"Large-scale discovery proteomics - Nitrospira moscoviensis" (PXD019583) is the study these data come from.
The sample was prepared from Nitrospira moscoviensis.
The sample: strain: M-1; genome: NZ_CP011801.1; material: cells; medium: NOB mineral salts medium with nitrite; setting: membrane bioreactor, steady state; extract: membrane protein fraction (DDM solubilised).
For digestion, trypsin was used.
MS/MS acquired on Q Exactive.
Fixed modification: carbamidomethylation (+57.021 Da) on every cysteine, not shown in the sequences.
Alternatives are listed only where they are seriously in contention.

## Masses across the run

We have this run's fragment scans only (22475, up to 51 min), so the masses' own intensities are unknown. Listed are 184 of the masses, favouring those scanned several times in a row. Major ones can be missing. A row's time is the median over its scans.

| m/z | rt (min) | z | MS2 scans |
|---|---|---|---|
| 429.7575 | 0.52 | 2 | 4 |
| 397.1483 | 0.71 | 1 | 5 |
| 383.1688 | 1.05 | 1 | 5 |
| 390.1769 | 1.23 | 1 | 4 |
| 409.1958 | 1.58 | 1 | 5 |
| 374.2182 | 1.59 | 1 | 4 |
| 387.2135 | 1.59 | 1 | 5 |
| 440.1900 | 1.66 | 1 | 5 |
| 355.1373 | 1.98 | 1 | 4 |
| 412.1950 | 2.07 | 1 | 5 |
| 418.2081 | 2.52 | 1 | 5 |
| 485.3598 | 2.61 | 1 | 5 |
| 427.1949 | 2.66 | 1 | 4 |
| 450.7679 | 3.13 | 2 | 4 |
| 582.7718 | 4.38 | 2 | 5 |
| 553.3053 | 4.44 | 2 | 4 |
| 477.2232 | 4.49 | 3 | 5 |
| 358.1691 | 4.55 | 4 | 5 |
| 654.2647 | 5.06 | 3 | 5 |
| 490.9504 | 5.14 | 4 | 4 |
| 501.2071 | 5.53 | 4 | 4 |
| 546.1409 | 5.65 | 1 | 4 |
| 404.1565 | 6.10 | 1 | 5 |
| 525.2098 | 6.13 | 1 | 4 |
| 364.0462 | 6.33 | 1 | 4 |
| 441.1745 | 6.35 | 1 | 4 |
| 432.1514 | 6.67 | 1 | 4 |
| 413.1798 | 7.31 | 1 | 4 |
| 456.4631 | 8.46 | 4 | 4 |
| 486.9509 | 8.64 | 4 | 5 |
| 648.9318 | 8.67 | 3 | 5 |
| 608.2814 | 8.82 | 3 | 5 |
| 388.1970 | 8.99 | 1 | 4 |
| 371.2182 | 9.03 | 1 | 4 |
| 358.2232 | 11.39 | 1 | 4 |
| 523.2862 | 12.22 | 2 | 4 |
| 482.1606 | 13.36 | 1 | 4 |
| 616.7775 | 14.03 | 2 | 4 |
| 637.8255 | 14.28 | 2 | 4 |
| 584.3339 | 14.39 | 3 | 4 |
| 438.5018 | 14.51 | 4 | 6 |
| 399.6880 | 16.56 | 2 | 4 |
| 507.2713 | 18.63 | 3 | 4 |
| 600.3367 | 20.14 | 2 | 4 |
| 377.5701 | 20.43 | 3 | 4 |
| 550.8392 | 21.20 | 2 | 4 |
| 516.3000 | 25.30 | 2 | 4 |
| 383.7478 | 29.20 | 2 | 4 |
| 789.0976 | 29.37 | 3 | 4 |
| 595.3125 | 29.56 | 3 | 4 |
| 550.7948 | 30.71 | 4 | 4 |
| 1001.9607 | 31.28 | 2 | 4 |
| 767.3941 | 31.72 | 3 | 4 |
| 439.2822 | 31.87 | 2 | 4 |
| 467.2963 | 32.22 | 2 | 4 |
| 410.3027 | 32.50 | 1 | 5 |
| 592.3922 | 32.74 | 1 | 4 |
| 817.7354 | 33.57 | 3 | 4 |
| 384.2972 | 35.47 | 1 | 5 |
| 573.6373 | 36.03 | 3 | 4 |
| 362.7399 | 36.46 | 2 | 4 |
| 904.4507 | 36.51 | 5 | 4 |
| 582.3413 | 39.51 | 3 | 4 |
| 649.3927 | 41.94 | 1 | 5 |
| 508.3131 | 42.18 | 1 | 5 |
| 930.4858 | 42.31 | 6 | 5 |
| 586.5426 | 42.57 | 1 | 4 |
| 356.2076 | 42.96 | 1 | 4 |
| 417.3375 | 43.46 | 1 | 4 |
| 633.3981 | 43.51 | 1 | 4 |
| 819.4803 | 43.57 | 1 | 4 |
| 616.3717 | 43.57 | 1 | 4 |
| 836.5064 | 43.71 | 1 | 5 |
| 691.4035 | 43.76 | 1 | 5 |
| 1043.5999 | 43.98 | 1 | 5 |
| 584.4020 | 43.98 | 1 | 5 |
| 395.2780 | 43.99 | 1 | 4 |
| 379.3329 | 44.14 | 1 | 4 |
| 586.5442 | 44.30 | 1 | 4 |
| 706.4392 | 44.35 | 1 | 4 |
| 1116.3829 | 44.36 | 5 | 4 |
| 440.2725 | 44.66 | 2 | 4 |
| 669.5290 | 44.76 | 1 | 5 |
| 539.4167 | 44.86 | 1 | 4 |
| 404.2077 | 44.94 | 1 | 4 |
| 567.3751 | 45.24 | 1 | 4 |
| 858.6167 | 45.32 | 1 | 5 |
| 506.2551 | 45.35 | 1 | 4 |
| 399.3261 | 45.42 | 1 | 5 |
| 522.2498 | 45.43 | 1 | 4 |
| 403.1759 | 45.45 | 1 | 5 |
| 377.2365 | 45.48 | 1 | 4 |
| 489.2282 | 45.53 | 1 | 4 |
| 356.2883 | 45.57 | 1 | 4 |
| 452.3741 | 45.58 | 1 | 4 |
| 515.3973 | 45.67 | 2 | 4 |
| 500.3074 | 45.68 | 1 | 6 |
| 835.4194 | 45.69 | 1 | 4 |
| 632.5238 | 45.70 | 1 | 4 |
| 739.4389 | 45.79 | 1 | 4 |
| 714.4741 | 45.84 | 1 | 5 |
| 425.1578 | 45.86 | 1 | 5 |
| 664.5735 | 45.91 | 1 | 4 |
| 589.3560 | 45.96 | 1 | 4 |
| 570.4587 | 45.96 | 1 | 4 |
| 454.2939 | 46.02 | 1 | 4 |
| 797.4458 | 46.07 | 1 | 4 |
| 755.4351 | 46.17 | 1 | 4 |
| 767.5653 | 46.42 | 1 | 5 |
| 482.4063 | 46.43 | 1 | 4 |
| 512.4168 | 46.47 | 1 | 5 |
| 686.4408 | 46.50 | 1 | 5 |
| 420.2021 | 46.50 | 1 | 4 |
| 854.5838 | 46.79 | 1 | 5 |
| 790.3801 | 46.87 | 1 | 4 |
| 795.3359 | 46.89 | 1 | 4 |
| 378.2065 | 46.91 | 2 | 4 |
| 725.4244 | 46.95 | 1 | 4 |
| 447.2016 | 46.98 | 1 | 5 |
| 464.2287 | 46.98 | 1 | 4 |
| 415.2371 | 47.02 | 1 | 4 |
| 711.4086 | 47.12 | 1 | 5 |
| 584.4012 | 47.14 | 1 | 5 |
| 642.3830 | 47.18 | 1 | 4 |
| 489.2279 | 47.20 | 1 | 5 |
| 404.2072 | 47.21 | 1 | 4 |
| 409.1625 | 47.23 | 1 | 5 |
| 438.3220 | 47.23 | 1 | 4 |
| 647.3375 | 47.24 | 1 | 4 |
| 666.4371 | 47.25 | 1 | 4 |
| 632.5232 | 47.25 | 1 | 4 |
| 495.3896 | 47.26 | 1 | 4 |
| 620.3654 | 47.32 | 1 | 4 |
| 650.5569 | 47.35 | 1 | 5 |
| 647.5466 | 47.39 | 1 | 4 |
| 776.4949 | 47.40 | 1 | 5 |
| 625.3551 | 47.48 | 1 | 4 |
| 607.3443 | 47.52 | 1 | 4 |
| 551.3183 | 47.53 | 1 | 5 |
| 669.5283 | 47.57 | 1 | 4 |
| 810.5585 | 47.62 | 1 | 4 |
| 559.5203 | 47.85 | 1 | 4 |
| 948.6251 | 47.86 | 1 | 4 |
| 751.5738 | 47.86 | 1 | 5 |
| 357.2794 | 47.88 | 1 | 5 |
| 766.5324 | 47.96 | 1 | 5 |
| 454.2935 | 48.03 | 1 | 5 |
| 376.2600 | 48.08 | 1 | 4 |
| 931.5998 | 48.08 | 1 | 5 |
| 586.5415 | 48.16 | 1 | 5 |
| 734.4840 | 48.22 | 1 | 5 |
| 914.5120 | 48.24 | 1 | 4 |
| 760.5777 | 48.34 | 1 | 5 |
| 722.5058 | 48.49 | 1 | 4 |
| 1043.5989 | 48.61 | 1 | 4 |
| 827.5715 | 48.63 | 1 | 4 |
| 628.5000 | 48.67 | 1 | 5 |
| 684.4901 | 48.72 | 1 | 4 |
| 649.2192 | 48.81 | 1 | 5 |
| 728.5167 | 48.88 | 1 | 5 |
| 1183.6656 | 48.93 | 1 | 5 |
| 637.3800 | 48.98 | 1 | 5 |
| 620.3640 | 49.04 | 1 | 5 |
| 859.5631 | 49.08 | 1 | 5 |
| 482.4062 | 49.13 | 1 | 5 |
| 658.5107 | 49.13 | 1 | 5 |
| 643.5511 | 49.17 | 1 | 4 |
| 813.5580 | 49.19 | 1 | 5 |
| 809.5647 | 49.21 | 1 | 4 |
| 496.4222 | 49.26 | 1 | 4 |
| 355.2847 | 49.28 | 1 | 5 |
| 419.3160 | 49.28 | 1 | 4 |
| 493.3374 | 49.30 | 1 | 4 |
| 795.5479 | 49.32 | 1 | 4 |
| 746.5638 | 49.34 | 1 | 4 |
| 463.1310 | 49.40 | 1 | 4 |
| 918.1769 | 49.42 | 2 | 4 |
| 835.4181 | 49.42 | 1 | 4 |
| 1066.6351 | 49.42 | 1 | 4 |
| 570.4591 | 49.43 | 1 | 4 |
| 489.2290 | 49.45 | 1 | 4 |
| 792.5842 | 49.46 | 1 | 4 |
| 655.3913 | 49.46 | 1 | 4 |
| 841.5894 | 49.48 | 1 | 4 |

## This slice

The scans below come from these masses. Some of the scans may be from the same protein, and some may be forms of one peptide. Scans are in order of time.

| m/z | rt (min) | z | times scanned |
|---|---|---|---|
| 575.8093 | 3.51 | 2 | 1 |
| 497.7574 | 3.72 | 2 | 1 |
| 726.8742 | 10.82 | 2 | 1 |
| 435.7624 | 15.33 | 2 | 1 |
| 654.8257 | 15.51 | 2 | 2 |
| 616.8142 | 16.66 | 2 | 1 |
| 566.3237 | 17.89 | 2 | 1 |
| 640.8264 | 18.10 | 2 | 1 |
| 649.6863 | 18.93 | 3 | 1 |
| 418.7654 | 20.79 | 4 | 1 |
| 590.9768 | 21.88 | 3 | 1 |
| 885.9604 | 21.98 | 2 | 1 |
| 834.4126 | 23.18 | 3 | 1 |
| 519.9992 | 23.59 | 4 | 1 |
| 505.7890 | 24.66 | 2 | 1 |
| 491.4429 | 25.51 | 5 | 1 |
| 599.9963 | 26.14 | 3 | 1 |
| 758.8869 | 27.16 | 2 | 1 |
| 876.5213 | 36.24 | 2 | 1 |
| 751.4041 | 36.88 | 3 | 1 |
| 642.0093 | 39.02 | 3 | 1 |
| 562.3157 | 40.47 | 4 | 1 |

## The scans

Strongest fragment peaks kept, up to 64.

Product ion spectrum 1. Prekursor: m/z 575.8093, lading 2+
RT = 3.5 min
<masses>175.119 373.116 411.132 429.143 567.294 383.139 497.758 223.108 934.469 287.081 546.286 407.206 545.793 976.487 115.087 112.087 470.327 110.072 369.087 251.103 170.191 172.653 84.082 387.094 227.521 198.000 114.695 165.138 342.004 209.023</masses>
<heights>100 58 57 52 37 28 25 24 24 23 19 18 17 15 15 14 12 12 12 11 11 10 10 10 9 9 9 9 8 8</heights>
Ions assigned:
y1 +R 175.119
b2 +SY 251.103
b3 +R 407.206
b9 976.487
a2 223.108
prec-NH3²⁺ 567.294
imm(R-NH3) 112.087
Interpretation: SYRPTSAGRR
Assignment confidence: probable
From: Large ribosomal subunit protein uL2 (rplB, A0A0K2GAK5)

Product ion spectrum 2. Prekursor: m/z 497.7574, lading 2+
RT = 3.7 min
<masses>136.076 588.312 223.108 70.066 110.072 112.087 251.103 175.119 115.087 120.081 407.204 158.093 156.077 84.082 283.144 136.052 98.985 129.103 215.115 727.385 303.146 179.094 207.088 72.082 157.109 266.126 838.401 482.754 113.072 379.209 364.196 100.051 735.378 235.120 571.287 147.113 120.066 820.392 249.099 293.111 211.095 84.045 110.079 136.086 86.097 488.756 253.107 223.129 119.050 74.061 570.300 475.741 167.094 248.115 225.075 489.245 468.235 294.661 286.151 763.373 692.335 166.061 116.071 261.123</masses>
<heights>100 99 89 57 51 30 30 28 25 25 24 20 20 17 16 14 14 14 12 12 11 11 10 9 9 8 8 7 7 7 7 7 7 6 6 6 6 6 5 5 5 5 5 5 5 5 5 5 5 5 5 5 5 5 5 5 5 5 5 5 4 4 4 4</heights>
Relative to scan 1, the neutral mass is about 156.10 Da lighter. Shared peaks include scan 1's b2, b3 and y1. Shifted by that mass: scan 1's b9 to 820.392 (b8 here).
Ions assigned:
y1 +R 175.119
y6 588.312
y6²⁺ 294.661
b2 +SY 251.103
b3 +R 407.204
b6 +PTS 692.335
b7 +A 763.373
b8 +G 820.392
y1-H2O 157.109
y1-NH3 158.093
y2-NH3 215.115
y3-NH3 286.151
y6-H2O 570.300
y6-NH3 571.287
y7-NH3 727.385
y7-NH3²⁺ 364.196
a2 223.108
a3 379.209
a7 735.378
prec-H2O²⁺ 488.756
prec-NH3²⁺ 489.245
imm(P) 70.066
imm(T) 74.061
imm(R-NH3) 112.087
imm(Y) 136.076
Interpretation: SYRPTSAGR
Assignment confidence: secure
From: Large ribosomal subunit protein uL2 (rplB, A0A0K2GAK5)

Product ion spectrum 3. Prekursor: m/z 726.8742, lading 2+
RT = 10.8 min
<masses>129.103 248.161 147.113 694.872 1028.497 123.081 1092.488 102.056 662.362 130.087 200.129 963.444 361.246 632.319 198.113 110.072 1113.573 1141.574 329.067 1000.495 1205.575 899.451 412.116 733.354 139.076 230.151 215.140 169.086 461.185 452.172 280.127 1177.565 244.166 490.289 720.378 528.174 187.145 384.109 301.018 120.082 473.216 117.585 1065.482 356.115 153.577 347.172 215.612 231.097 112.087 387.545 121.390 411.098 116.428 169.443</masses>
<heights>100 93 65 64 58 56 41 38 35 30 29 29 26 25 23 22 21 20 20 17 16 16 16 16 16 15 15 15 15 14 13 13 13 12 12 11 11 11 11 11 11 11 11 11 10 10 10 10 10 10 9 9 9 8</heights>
Ions assigned:
y1 +K 147.113
y2 +T 248.161
y3 +L 361.246
y4 +E 490.289
y6 +TE 720.378
b6 632.319
b7 +T 733.354
b9 +TE 963.444
b10 +E 1092.488
b11 +L 1205.575
y1-H2O 129.103
y1-NH3 130.087
y2-H2O 230.151
b10-CH4SO 1028.497
prec-CH4SO²⁺ 694.872
internal-TTEE 461.185
imm(E) 102.056
imm(R-NH3) 112.087
Interpretation: RGM(ox)TAVTTEELTK
Assignment confidence: secure
From: Large ribosomal subunit protein uL2 (rplB, A0A0K2GAK5)

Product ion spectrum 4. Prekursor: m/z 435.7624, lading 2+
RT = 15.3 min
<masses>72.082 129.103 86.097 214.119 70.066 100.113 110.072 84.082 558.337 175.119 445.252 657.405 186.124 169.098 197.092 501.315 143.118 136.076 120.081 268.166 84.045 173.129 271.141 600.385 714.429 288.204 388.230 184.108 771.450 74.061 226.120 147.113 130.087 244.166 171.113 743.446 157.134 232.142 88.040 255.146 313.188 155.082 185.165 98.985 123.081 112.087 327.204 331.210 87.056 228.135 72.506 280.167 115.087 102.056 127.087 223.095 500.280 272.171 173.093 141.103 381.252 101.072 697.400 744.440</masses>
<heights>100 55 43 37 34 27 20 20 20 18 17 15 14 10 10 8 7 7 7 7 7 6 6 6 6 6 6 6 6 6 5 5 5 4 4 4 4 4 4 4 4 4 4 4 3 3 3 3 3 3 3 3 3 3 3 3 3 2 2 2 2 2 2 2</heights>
Ions assigned: no assignments
Interpretation: no confident match

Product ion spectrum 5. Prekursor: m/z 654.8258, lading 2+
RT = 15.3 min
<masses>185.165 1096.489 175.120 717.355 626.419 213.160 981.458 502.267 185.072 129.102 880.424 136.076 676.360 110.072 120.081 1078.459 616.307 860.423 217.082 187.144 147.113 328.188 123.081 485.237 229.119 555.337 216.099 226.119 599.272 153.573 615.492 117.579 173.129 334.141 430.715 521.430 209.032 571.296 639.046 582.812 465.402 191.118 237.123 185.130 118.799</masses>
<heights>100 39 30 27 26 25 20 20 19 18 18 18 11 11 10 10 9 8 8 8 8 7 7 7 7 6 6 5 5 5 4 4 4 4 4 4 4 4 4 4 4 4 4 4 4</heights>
Ions assigned:
y1 +R 175.120
y4 +PTE 502.267
y5 +N 616.307
y6 +T 717.355
y7 +Y 880.424
y8 +T 981.458
y9 +D 1096.489
b2 +VI 213.160
b3 +D 328.188
y4-NH3 485.237
y5-NH3 599.272
a2 185.165
internal-TN 216.099
internal-DT 217.082
internal-ID 229.119
imm(Y) 136.076
Interpretation: VIDTYTNPTER
Assignment confidence: secure
From: Tetratricopeptide repeat protein (NITMOv2_3816, A0A0K2GGZ1)

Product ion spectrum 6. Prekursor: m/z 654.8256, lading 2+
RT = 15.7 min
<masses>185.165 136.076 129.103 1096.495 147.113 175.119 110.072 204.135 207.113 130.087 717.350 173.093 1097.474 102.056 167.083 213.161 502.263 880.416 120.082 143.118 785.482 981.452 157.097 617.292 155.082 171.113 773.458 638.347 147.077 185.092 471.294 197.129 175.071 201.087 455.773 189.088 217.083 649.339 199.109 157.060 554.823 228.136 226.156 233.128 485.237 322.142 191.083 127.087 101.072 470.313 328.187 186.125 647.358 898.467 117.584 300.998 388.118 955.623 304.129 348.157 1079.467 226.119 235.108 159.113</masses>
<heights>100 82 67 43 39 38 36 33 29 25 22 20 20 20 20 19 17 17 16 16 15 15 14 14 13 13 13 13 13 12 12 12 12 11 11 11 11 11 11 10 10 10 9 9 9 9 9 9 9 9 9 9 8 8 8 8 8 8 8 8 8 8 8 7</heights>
The same precursor as scan 5 and at about the same time. Recurring here: scan 5's b2, b3, y1, y4, y6, y7, y8 and y9.
Ions assigned:
y1 +R 175.119
y4 +PTE 502.263
y6 +TN 717.350
y7 +Y 880.416
y8 +T 981.452
y9 +D 1096.495
b2 +VI 213.161
b3 +D 328.187
y4-NH3 485.237
y9-NH3 1079.467
a2 185.165
imm(E) 102.056
imm(Y) 136.076
Interpretation: VIDTYTNPTER
Assignment confidence: secure
From: Tetratricopeptide repeat protein (NITMOv2_3816, A0A0K2GGZ1)

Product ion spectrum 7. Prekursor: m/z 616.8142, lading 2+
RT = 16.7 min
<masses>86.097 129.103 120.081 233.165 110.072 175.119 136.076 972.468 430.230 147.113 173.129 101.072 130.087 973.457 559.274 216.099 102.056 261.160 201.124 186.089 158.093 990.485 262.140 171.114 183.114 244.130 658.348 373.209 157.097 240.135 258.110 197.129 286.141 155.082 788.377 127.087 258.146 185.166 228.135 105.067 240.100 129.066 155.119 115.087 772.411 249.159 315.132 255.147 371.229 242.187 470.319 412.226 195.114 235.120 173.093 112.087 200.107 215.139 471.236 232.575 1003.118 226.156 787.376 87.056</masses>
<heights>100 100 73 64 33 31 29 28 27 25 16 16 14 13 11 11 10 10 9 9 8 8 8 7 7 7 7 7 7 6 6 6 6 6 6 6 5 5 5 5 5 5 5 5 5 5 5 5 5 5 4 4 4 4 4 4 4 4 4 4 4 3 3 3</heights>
Ions assigned:
y1 +K 147.113
y3 +PE 373.209
y4 +G 430.230
y5 +E 559.274
y6 +V 658.348
y7 +E 787.376
y9 +GQ 972.468
b2 +FI 261.160
y1-H2O 129.103
y1-NH3 130.087
y2-H2O 258.146
y4-H2O 412.226
a2 233.165
internal-GP-CO 127.087
internal-GP 155.082
internal-GQ-CO 158.093
internal-IG 171.114
internal-GQ 186.089
internal-QE-H2O 240.100
internal-QE 258.110
internal-VEG 286.141
internal-GQE 315.132
imm(L/I) 86.097
imm(Q) 101.072
imm(E) 102.056
imm(F) 120.081
Interpretation: FIGQEVEGPEK
Assignment confidence: secure
From: Putative Imidazolonepropionase (NITMOv2_1037, A0A0K2G946)

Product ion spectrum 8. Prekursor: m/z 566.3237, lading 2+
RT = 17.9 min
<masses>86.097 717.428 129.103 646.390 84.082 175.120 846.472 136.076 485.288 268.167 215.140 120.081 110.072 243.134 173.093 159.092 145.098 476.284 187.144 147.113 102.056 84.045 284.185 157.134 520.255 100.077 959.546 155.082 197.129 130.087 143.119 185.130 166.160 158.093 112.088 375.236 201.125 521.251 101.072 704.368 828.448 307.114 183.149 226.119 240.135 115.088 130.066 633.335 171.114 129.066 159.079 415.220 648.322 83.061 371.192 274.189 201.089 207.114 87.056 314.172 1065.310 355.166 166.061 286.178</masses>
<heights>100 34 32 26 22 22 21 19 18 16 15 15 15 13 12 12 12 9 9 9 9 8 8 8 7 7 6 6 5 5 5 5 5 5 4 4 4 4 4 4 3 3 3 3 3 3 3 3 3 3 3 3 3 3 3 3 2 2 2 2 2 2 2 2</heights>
Ions assigned:
y1 +R 175.120
y2 +V 274.189
y3 +T 375.236
y4 +T 476.284
y6 +GI 646.390
y7 +A 717.428
y8 +E 846.472
b2 +AT 173.093
b3 +L 286.178
b4 +E 415.220
y1-NH3 158.093
b2-H2O 155.082
b3-H2O 268.167
a2 145.098
internal-AG-CO 101.072
internal-AG 129.066
internal-GI-CO 143.119
internal-GI 171.114
internal-TL-CO 187.144
internal-TL-H2O 197.129
internal-EA 201.089
internal-TV 201.125
internal-TL 215.140
internal-LE 243.134
internal-LEA 314.172
internal-LEAG 371.192
imm(E-H2O) 84.045
imm(L/I) 86.097
imm(E) 102.056
imm(R-NH3) 112.088
Interpretation: ATLEAGITTVR
Assignment confidence: secure
From: Putative Imidazolonepropionase (NITMOv2_1037, A0A0K2G946)

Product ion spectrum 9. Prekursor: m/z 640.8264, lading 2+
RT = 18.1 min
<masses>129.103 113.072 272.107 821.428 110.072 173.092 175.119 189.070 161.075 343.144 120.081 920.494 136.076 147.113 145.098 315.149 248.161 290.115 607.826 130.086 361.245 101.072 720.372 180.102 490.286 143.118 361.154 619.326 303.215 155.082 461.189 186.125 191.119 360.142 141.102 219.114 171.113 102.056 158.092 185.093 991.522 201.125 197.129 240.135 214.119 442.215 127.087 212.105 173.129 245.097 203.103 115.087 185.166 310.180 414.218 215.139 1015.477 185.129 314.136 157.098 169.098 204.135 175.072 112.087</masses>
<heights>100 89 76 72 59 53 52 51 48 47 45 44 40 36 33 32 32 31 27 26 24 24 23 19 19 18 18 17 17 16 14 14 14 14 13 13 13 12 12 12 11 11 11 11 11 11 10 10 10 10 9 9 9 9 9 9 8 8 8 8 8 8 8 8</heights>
Relative to scan 3, this peptide measures about 172.10 Da lighter. The peaks in common include scan 3's y1, y2, y3, y4 and y6.
Ions assigned:
y1 +K 147.113
y2 +T 248.161
y3 +L 361.245
y4 +E 490.286
y5 +E 619.326
y6 +T 720.372
y7 +T 821.428
y8 +V 920.494
y9 +A 991.522
b2 +GM 189.070
b3 +T 290.115
b4 +A 361.154
y1-H2O 129.103
y1-NH3 130.086
b3-H2O 272.107
b4-H2O 343.144
b5-H2O 442.215
b10-H2O 1015.477
a2 161.075
internal-TEE 360.142
internal-TTEE 461.189
imm(E) 102.056
Interpretation: GMTAVTTEELTK
Assignment confidence: secure
From: Large ribosomal subunit protein uL2 (rplB, A0A0K2GAK5)

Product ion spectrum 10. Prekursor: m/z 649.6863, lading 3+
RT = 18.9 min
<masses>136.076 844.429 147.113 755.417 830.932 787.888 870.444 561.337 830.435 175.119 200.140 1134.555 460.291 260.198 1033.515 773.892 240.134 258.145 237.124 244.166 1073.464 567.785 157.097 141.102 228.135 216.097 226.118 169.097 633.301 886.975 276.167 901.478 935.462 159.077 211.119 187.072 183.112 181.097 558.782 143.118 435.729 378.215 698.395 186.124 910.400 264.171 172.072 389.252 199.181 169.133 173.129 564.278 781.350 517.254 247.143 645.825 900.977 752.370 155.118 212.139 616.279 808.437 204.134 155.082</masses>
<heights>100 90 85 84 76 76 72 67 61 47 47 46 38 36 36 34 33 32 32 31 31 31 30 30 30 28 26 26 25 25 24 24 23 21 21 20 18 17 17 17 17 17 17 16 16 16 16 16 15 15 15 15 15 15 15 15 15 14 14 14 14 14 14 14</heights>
Ions assigned:
y1 +K 147.113
y2 +L 260.198
b13²⁺ 752.370
b14²⁺ +A 787.888
b15²⁺ +L 844.429
b16²⁺ +L 900.977
b2-NH3 211.119
b16²⁺+i 901.478
Interpretation: ARQQGTTQAEREFALLK
Assignment confidence: probable
From: Tetratricopeptide repeat protein (NITMOv2_3816, A0A0K2GGZ1)

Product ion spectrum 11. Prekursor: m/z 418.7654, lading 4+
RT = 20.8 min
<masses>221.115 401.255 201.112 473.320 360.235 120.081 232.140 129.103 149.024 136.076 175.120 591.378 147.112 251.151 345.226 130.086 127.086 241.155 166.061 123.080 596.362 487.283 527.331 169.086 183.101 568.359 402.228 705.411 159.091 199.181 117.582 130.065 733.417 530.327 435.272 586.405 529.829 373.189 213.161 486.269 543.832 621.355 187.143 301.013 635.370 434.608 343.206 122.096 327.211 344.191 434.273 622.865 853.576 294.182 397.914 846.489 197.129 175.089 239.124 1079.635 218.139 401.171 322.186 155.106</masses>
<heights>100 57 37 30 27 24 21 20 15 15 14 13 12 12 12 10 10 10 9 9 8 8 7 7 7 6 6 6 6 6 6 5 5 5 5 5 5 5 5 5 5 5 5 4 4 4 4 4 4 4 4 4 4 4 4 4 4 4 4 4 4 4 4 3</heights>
Ions assigned: no assignments
Interpretation: unassigned

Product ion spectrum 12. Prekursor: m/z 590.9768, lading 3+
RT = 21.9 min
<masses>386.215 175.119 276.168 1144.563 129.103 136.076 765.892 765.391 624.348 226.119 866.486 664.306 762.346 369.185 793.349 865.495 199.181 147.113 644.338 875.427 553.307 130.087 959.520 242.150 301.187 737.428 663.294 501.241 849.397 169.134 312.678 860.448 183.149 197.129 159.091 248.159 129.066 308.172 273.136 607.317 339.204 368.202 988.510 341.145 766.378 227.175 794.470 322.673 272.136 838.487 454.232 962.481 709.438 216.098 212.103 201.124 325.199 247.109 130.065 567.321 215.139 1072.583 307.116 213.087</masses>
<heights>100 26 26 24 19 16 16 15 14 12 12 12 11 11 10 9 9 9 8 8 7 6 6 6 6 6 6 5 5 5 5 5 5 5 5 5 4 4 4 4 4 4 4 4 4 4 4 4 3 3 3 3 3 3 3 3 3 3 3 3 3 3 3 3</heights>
Ions assigned:
y1 +R 175.119
y3 +PN 386.215
y4 +D 501.241
y5 +Y 664.306
y6 +E 793.349
y13²⁺ 765.391
b2 +AG 129.066
b3 +I 242.150
b4 +P 339.204
b9 865.495
y2-NH3 272.136
y3-NH3 369.185
internal-PN 212.103
internal-DP 213.087
internal-PAR 325.199
internal-PARVE 553.307
internal-PARVEA 624.348
imm(Y) 136.076
y13²⁺+i 765.892
Interpretation: AGIPARVEAIEYDPNR
Assignment confidence: secure
From: Large ribosomal subunit protein uL2 (rplB, A0A0K2GAK5)

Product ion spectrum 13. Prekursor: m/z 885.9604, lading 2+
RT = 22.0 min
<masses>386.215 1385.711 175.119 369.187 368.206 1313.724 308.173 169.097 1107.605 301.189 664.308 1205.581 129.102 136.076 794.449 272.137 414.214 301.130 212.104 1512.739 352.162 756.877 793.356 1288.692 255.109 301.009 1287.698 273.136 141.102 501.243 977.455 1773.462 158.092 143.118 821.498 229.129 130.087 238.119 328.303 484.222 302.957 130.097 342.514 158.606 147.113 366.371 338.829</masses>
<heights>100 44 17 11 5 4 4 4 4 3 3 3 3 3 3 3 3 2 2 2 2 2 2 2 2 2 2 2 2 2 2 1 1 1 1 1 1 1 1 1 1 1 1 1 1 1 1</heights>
Same neutral mass as scan 12, at another charge and at about the same time. Shared peaks include scan 12's y1, y3, y4, y5 and y6.
Ions assigned:
y1 +R 175.119
y3 +PN 386.215
y4 +D 501.243
y5 +Y 664.308
y6 +E 793.356
y8 +AI 977.455
y10 +VE 1205.581
b8 794.449
b11 +AIE 1107.605
b13 +YD 1385.711
y1-NH3 158.092
y2-NH3 272.137
y3-H2O 368.206
y3-NH3 369.187
y4-NH3 484.222
y13-NH3 1512.739
y13-NH3²⁺ 756.877
internal-PA-CO 141.102
internal-PA 169.097
internal-PN 212.104
imm(Y) 136.076
Interpretation: AGIPARVEAIEYDPNR
Assignment confidence: probable
From: Large ribosomal subunit protein uL2 (rplB, A0A0K2GAK5)

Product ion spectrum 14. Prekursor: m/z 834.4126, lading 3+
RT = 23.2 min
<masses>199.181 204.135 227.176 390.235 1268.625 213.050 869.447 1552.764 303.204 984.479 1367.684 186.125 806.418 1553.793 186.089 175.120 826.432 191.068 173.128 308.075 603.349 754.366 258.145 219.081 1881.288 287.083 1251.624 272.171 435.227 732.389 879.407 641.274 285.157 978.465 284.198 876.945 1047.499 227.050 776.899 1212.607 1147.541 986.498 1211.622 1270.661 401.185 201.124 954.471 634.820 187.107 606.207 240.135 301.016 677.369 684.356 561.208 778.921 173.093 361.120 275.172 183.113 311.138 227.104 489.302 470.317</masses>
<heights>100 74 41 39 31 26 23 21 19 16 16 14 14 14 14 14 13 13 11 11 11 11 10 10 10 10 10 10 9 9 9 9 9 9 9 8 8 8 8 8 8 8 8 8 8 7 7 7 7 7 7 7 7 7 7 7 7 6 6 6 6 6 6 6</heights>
Ions assigned:
y2 +GK 204.135
y3 +V 303.204
y4 +S 390.235
y5 +V 489.302
y6 +N 603.349
y7 +E 732.389
y8 +H 869.447
y8²⁺ 435.227
y9 +D 984.479
y11 +NL 1211.622
y12 +G 1268.625
y12²⁺ 634.820
y13 +V 1367.684
y13²⁺ 684.356
y15 +GQ 1552.764
y15²⁺ 776.899
y16²⁺ +V 826.432
y17²⁺ +T 876.945
b2 +IL 227.176
b3 +G 284.198
y2-H2O 186.125
y2-NH3 187.107
b20-H2O²⁺ 1047.499
a2 199.181
internal-AT 173.093
internal-TV-CO 173.128
internal-TV-H2O 183.113
internal-GQ 186.089
internal-TV 201.124
internal-M(ox)A 219.081
internal-LGS-H2O 240.135
internal-LGS 258.145
internal-VGQ 285.157
internal-CM(ox) 308.075
Interpretation: ILGSCM(ox)ATVGQVGNLDHENVSVGK
Assignment confidence: secure
From: Large ribosomal subunit protein uL2 (rplB, A0A0K2GAK5)

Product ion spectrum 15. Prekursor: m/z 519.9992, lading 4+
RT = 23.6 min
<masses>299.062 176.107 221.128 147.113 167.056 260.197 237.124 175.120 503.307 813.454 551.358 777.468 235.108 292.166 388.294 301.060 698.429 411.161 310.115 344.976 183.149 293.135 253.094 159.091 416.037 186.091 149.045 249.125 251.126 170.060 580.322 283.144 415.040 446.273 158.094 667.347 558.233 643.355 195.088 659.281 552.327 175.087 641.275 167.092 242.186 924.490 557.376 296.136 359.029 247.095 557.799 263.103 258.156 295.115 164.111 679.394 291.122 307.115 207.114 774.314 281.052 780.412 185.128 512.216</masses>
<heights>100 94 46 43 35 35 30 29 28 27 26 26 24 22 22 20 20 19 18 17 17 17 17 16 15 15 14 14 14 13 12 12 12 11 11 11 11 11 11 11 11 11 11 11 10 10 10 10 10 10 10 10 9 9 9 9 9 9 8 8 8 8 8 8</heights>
Ions assigned:
y1 +K 147.113
y2 +L 260.197
y3 +K 388.294
y4 +Y 551.358
y5 +F 698.429
y6 +D 813.454
b2 +FT 249.125
b6 659.281
y2-H2O 242.186
y7-NH3 924.490
b6-H2O 641.275
a2 221.128
internal-TGH 296.136
internal-GHD 310.115
internal-TGHD 411.161
Interpretation: FTTGHDFTDNQDFYKLK
Assignment confidence: secure
From: Uncharacterized protein (NITMOv2_1266, A0A0K2G9Z6)

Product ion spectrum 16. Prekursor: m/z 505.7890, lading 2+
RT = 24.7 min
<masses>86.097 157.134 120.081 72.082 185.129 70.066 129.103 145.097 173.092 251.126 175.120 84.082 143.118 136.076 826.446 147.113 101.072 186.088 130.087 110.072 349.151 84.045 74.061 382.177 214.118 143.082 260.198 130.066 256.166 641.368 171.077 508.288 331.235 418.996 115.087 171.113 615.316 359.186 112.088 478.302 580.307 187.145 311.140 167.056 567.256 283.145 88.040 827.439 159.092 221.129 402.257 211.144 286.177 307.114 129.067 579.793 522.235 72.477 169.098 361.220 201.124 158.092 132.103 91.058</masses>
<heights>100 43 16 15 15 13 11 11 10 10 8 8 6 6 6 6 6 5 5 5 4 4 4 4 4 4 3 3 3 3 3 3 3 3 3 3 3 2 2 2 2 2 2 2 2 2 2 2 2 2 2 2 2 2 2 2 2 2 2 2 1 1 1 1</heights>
Ions assigned:
y1 +K 147.113
y2 +I 260.198
y3 +A 331.235
y4 +F 478.302
y5 +Y 641.368
y7 +GQ 826.446
b2 +AL 185.129
y1-H2O 129.103
y1-NH3 130.087
a2 157.134
internal-LG-CO 143.118
internal-GQ-CO 158.092
internal-LG 171.113
internal-GQ 186.088
internal-YF-CO 283.145
internal-YF 311.140
internal-GQY 349.151
internal-YFA 382.177
imm(Q-NH3) 84.045
imm(K-NH3) 84.082
imm(L/I) 86.097
imm(Q) 101.072
imm(F) 120.081
imm(Y) 136.076
Interpretation: ALGQYFAIK
Assignment confidence: probable
From: Tetratricopeptide repeat protein (NITMOv2_3816, A0A0K2GGZ1)

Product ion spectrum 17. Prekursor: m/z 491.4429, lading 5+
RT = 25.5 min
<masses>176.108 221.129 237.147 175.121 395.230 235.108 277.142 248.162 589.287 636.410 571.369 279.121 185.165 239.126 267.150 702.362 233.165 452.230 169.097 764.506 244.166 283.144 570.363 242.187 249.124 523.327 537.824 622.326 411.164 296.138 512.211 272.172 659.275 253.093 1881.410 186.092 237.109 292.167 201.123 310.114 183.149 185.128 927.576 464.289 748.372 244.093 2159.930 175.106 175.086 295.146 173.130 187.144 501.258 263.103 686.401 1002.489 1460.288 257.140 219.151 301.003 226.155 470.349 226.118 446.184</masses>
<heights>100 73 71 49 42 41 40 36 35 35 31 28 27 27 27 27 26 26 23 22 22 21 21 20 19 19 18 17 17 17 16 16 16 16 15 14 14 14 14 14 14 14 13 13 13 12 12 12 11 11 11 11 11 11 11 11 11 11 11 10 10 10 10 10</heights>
Compared with scan 15, the neutral mass is about 376.21 Da heavier. The peaks in common include scan 15's b2 and b6. Shifted by that mass: scan 15's y1 to 523.327 (y4 here), y2 to 636.410 (y5 here), y3 to 764.506 (y6 here), y4 to 927.576 (y7 here).
Ions assigned:
y2 +TK 248.162
y3 +F 395.230
y4 +K 523.327
y5 +L 636.410
y6 +K 764.506
y7 +Y 927.576
y7²⁺ 464.289
y8²⁺ +F 537.824
b2 +FT 249.124
b6 659.275
a2 221.129
internal-TGH 296.138
internal-GHD 310.114
internal-TGHD 411.164
Interpretation: FTTGHDFTDNQDFYKLKFTK
Assignment confidence: probable
From: Uncharacterized protein (NITMOv2_1266, A0A0K2G9Z6)

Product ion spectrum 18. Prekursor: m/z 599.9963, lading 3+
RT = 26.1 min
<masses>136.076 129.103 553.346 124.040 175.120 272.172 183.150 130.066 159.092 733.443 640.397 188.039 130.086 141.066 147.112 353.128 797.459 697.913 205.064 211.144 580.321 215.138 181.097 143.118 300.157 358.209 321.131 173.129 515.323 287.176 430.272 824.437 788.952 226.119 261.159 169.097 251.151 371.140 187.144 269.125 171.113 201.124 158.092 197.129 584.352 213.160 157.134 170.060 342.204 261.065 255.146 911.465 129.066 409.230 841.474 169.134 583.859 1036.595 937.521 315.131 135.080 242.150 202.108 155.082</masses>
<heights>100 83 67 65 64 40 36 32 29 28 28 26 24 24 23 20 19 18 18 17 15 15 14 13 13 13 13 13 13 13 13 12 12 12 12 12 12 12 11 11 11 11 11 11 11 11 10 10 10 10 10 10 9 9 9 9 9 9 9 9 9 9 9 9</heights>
Ions assigned:
y1 +R 175.120
y7 841.474
y10²⁺ +LVI 583.859
y11²⁺ +L 640.397
y12²⁺ +D 697.913
y14²⁺ +QA 797.459
b2 +GM(ox) 205.064
y1-NH3 158.092
y7-NH3 824.437
y8-NH3 937.521
y9-NH3 1036.595
y14-NH3²⁺ 788.952
b2-CH4SO 141.066
b3-CH4SO 269.125
Interpretation: GM(ox)QADLLVIEGNPLRR
Assignment confidence: probable
From: Putative Imidazolonepropionase (NITMOv2_1037, A0A0K2G946)

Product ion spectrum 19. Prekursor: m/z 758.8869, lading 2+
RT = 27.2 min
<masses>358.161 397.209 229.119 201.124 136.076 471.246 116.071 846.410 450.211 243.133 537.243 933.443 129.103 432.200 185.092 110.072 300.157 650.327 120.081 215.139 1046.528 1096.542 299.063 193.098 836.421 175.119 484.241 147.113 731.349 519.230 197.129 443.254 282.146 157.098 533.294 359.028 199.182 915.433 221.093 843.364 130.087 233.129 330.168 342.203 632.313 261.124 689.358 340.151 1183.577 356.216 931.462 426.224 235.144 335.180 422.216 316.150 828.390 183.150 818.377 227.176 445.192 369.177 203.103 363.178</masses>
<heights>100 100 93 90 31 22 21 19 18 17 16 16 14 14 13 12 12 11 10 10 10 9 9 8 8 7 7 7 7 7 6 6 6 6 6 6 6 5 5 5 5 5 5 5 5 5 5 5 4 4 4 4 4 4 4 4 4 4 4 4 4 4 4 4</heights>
Ions assigned:
y1 +P 116.071
y2 +S 203.103
y3 +P 300.157
y4 +P 397.209
y5 +S 484.241
y9 846.410
y10 +S 933.443
y11 +L 1046.528
b2 +DL 229.119
b3 +E 358.161
b4 +I 471.246
y2-H2O 185.092
y3-H2O 282.146
y8-H2O 731.349
y10-H2O 915.433
b3-H2O 340.151
a2 201.124
a3 330.168
a4 443.254
internal-IL-CO 199.182
internal-LE-CO 215.139
internal-IL 227.176
internal-LE 243.133
internal-LEI 356.216
internal-PAGH 363.178
internal-SPPS 369.177
internal-PAGHS 450.211
imm(H) 110.072
Interpretation: DLEILSPAGHSPPSP
Assignment confidence: secure
From: Tetratricopeptide repeat protein (NITMOv2_3816, A0A0K2GGZ1)
Another precursor seems to contribute: GYISPYFVTNAER/2 at m/z 758.88, with y1 175.119, b2 221.093, y6 689.358, b7 828.390, y9 1096.542, y10 1183.577

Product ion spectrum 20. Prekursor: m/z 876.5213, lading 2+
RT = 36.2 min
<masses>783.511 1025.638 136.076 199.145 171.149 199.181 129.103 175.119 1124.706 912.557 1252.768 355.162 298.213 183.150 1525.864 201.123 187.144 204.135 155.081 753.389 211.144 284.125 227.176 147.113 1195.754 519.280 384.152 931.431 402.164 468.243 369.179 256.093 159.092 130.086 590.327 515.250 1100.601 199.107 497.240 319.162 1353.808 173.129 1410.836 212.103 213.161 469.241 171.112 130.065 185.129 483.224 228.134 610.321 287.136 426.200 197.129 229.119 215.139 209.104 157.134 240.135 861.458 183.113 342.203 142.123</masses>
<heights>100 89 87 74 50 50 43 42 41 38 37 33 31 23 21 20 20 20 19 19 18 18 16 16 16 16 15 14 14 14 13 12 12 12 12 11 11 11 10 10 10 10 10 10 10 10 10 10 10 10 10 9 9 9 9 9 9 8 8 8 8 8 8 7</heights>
Ions assigned:
y1 +R 175.119
y7 783.511
y8 +E 912.557
y9 +L 1025.638
y10 +V 1124.706
y11 +A 1195.754
y12 +G 1252.768
y13 +T 1353.808
y14 +G 1410.836
y15 +D 1525.864
b2 +LI 227.176
b3 +D 342.203
b7-H2O 610.321
a2 199.181
internal-GAV 228.134
internal-GTGA 287.136
Interpretation: LIDGTGAVLEPATLLIR
Assignment confidence: secure
From: Putative Imidazolonepropionase (NITMOv2_1037, A0A0K2G946)

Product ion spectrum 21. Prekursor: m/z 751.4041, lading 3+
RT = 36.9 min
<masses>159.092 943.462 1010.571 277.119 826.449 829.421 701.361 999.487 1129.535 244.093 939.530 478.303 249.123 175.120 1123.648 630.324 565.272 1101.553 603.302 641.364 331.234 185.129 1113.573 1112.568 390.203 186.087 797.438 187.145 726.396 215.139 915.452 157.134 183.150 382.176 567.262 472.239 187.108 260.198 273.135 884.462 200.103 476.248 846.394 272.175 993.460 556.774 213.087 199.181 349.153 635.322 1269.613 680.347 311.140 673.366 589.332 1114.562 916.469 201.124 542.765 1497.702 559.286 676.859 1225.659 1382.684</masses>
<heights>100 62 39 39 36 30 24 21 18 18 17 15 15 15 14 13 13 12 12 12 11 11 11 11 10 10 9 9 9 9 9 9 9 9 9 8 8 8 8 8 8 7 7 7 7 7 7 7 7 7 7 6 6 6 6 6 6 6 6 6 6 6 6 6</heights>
Compared with scan 16, this peptide measures about 1241.63 Da heavier. Recurring here: that scan's y2, y3, y4, y5 and y7.
Ions assigned:
y2 +IK 260.198
y3 +A 331.234
y4 +F 478.303
y5 +Y 641.364
y7 +GQ 826.449
y8 +L 939.530
y9 +A 1010.571
y10 +I 1123.648
b5 559.286
b6 +A 630.324
b7 +A 701.361
b8 +Q 829.421
b9 +N 943.462
b9²⁺ 472.239
b10 +W 1129.535
b10²⁺ 565.272
a7 673.366
a10 1101.553
internal-IA-CO 157.134
internal-IA 185.129
internal-GQ 186.087
internal-AQ 200.103
internal-YF 311.140
internal-GQY 349.153
internal-YFA 382.176
imm(W) 159.092
Interpretation: TARETAAQNWIALGQYFAIK
Assignment confidence: secure
From: Tetratricopeptide repeat protein (NITMOv2_3816, A0A0K2GGZ1)
Another precursor seems to contribute: GADVM(ox)DEITILTPHDLYLFNEGSHFR/4 at m/z 752.37, with y1 175.120, b3 244.093, y5 603.302, y8 993.460, y10 1269.613, y11 1382.684

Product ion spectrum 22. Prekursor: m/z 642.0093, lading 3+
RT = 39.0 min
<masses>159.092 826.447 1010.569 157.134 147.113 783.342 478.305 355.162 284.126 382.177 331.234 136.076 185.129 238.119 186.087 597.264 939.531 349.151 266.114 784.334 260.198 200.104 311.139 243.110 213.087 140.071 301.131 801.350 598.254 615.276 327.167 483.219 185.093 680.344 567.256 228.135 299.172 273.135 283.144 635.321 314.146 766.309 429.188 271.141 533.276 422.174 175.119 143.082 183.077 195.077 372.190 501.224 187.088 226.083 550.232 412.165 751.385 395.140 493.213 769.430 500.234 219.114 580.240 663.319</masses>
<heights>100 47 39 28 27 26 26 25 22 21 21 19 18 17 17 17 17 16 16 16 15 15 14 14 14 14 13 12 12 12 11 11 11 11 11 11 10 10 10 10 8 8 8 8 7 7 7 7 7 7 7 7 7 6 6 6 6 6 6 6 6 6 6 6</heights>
Relative to scan 21, the neutral mass is about 328.18 Da lighter. Shared peaks include scan 21's y2, y3, y4, y7, y8 and y9. Shifted by that mass: that scan's b9 to 615.276 (b6 here), b10 to 801.350 (b7 here).
Ions assigned:
y1 +K 147.113
y2 +I 260.198
y3 +A 331.234
y4 +F 478.305
y6 +QY 769.430
y7 +G 826.447
y8 +L 939.531
y9 +A 1010.569
b6 615.276
b7 +W 801.350
b2-H2O 213.087
b3-H2O 284.126
b4-H2O 355.162
b5-H2O 483.219
b6-H2O 597.264
b6-NH3 598.254
b7-H2O 783.342
b7-NH3 784.334
internal-AA 143.082
internal-IA-CO 157.134
internal-IA 185.129
internal-GQ 186.087
internal-AQ 200.104
internal-FA 219.114
internal-QN 243.110
internal-AAQ 271.141
internal-NW-CO 273.135
internal-YF-CO 283.144
internal-LGQ 299.172
internal-NW 301.131
internal-YF 311.139
internal-AQN 314.146
internal-GQY 349.151
internal-TAAQ 372.190
internal-YFA 382.177
internal-QNW 429.188
imm(Y) 136.076
imm(W) 159.092
Interpretation: ETAAQNWIALGQYFAIK
Assignment confidence: probable
From: Tetratricopeptide repeat protein (NITMOv2_3816, A0A0K2GGZ1)

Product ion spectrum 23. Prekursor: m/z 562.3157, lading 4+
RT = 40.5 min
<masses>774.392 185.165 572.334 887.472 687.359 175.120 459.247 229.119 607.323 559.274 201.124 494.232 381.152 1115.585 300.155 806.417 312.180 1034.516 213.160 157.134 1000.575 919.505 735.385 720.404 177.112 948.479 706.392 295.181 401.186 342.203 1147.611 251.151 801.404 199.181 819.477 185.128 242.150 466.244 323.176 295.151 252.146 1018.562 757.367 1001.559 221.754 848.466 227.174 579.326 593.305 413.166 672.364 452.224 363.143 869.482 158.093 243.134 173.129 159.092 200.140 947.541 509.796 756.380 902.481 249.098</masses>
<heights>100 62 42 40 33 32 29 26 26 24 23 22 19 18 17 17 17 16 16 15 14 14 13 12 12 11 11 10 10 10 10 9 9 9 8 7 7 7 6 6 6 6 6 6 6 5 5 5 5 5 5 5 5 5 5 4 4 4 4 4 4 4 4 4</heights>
Ions assigned:
y1 +R 175.120
y2 +H 312.180
y3 +F 459.247
y4 +L 572.334
y5 +D 687.359
y6 +S 774.392
y7 +L 887.472
y8 +L 1000.575
y9 +D 1115.585
b2 +VL 213.160
b5 +DQH 593.305
b6 +L 706.392
b7 +L 819.477
b8 +Q 947.541
b9 +A 1018.562
b9²⁺ 509.796
y1-NH3 158.093
y2-NH3 295.151
y6-H2O 756.380
y6-NH3 757.367
b9-NH3 1001.559
a2 185.165
internal-AL-CO 157.134
internal-LS-CO 173.129
internal-AL 185.128
internal-LL-CO 199.181
internal-LS 201.124
internal-LL 227.174
internal-LD 229.119
internal-LQ 242.150
internal-HL 251.151
internal-ALD 300.155
internal-LDL 342.203
internal-DQH 381.152
Interpretation: VLDQHLLQALDLLSDLFHR
Assignment confidence: secure
From: Putative zinc protease YmxG (ymxG, A0A0K2GIT6)

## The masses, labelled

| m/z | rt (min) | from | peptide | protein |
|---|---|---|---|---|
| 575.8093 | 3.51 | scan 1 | SYRPTSAGRR | rplB |
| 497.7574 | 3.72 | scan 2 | SYRPTSAGR | rplB |
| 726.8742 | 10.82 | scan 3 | RGM(ox)TAVTTEELTK | rplB |
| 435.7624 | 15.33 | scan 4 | unknown | - |
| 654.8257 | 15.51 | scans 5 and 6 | VIDTYTNPTER | Tetratricopeptide repeat protein (A0A0K2GGZ1) |
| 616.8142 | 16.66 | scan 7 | FIGQEVEGPEK | Putative Imidazolonepropionase (A0A0K2G946) |
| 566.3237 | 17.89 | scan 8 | ATLEAGITTVR | Putative Imidazolonepropionase (A0A0K2G946) |
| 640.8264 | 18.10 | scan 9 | GMTAVTTEELTK | rplB |
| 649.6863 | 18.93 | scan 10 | ARQQGTTQAEREFALLK | Tetratricopeptide repeat protein (A0A0K2GGZ1) |
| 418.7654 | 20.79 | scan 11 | unknown | - |
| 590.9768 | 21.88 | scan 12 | AGIPARVEAIEYDPNR | rplB |
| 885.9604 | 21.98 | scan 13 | AGIPARVEAIEYDPNR | rplB |
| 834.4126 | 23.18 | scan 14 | ILGSCM(ox)ATVGQVGNLDHENVSVGK | rplB |
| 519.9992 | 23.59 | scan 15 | FTTGHDFTDNQDFYKLK | Uncharacterized protein (A0A0K2G9Z6) |
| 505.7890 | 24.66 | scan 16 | ALGQYFAIK | Tetratricopeptide repeat protein (A0A0K2GGZ1) |
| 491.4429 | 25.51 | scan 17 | FTTGHDFTDNQDFYKLKFTK | Uncharacterized protein (A0A0K2G9Z6) |
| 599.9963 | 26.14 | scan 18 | GM(ox)QADLLVIEGNPLRR | Putative Imidazolonepropionase (A0A0K2G946) |
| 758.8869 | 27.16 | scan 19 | DLEILSPAGHSPPSP | Tetratricopeptide repeat protein (A0A0K2GGZ1) |
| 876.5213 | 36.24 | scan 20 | LIDGTGAVLEPATLLIR | Putative Imidazolonepropionase (A0A0K2G946) |
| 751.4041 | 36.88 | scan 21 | TARETAAQNWIALGQYFAIK | Tetratricopeptide repeat protein (A0A0K2GGZ1) |
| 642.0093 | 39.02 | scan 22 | ETAAQNWIALGQYFAIK | Tetratricopeptide repeat protein (A0A0K2GGZ1) |
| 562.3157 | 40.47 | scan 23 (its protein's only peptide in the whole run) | VLDQHLLQALDLLSDLFHR | ymxG (rests on one peptide) |

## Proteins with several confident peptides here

- Scans 1, 2, 3, 9, 12, 13 and 14: 6 peptides of Large ribosomal subunit protein uL2 (rplB, A0A0K2GAK5). These scans cover residues 5-26, 72-87 and 184-207 of its 280 residues.
- Scans 5, 6, 10, 16, 19, 21 and 22: 6 peptides of Tetratricopeptide repeat protein (NITMOv2_3816, A0A0K2GGZ1). These scans cover residues 75-111, 124-134 and 146-160 of its 160 residues.
- Scans 7, 8, 18 and 20: 4 peptides of Putative Imidazolonepropionase (NITMOv2_1037, A0A0K2G946). These scans cover residues 10-26, 96-106, 148-158 and 360-375 of its 402 residues.
- Scans 15 and 17: 2 peptides of Uncharacterized protein (NITMOv2_1266, A0A0K2G9Z6). These scans cover residues 301-320 of its 322 residues.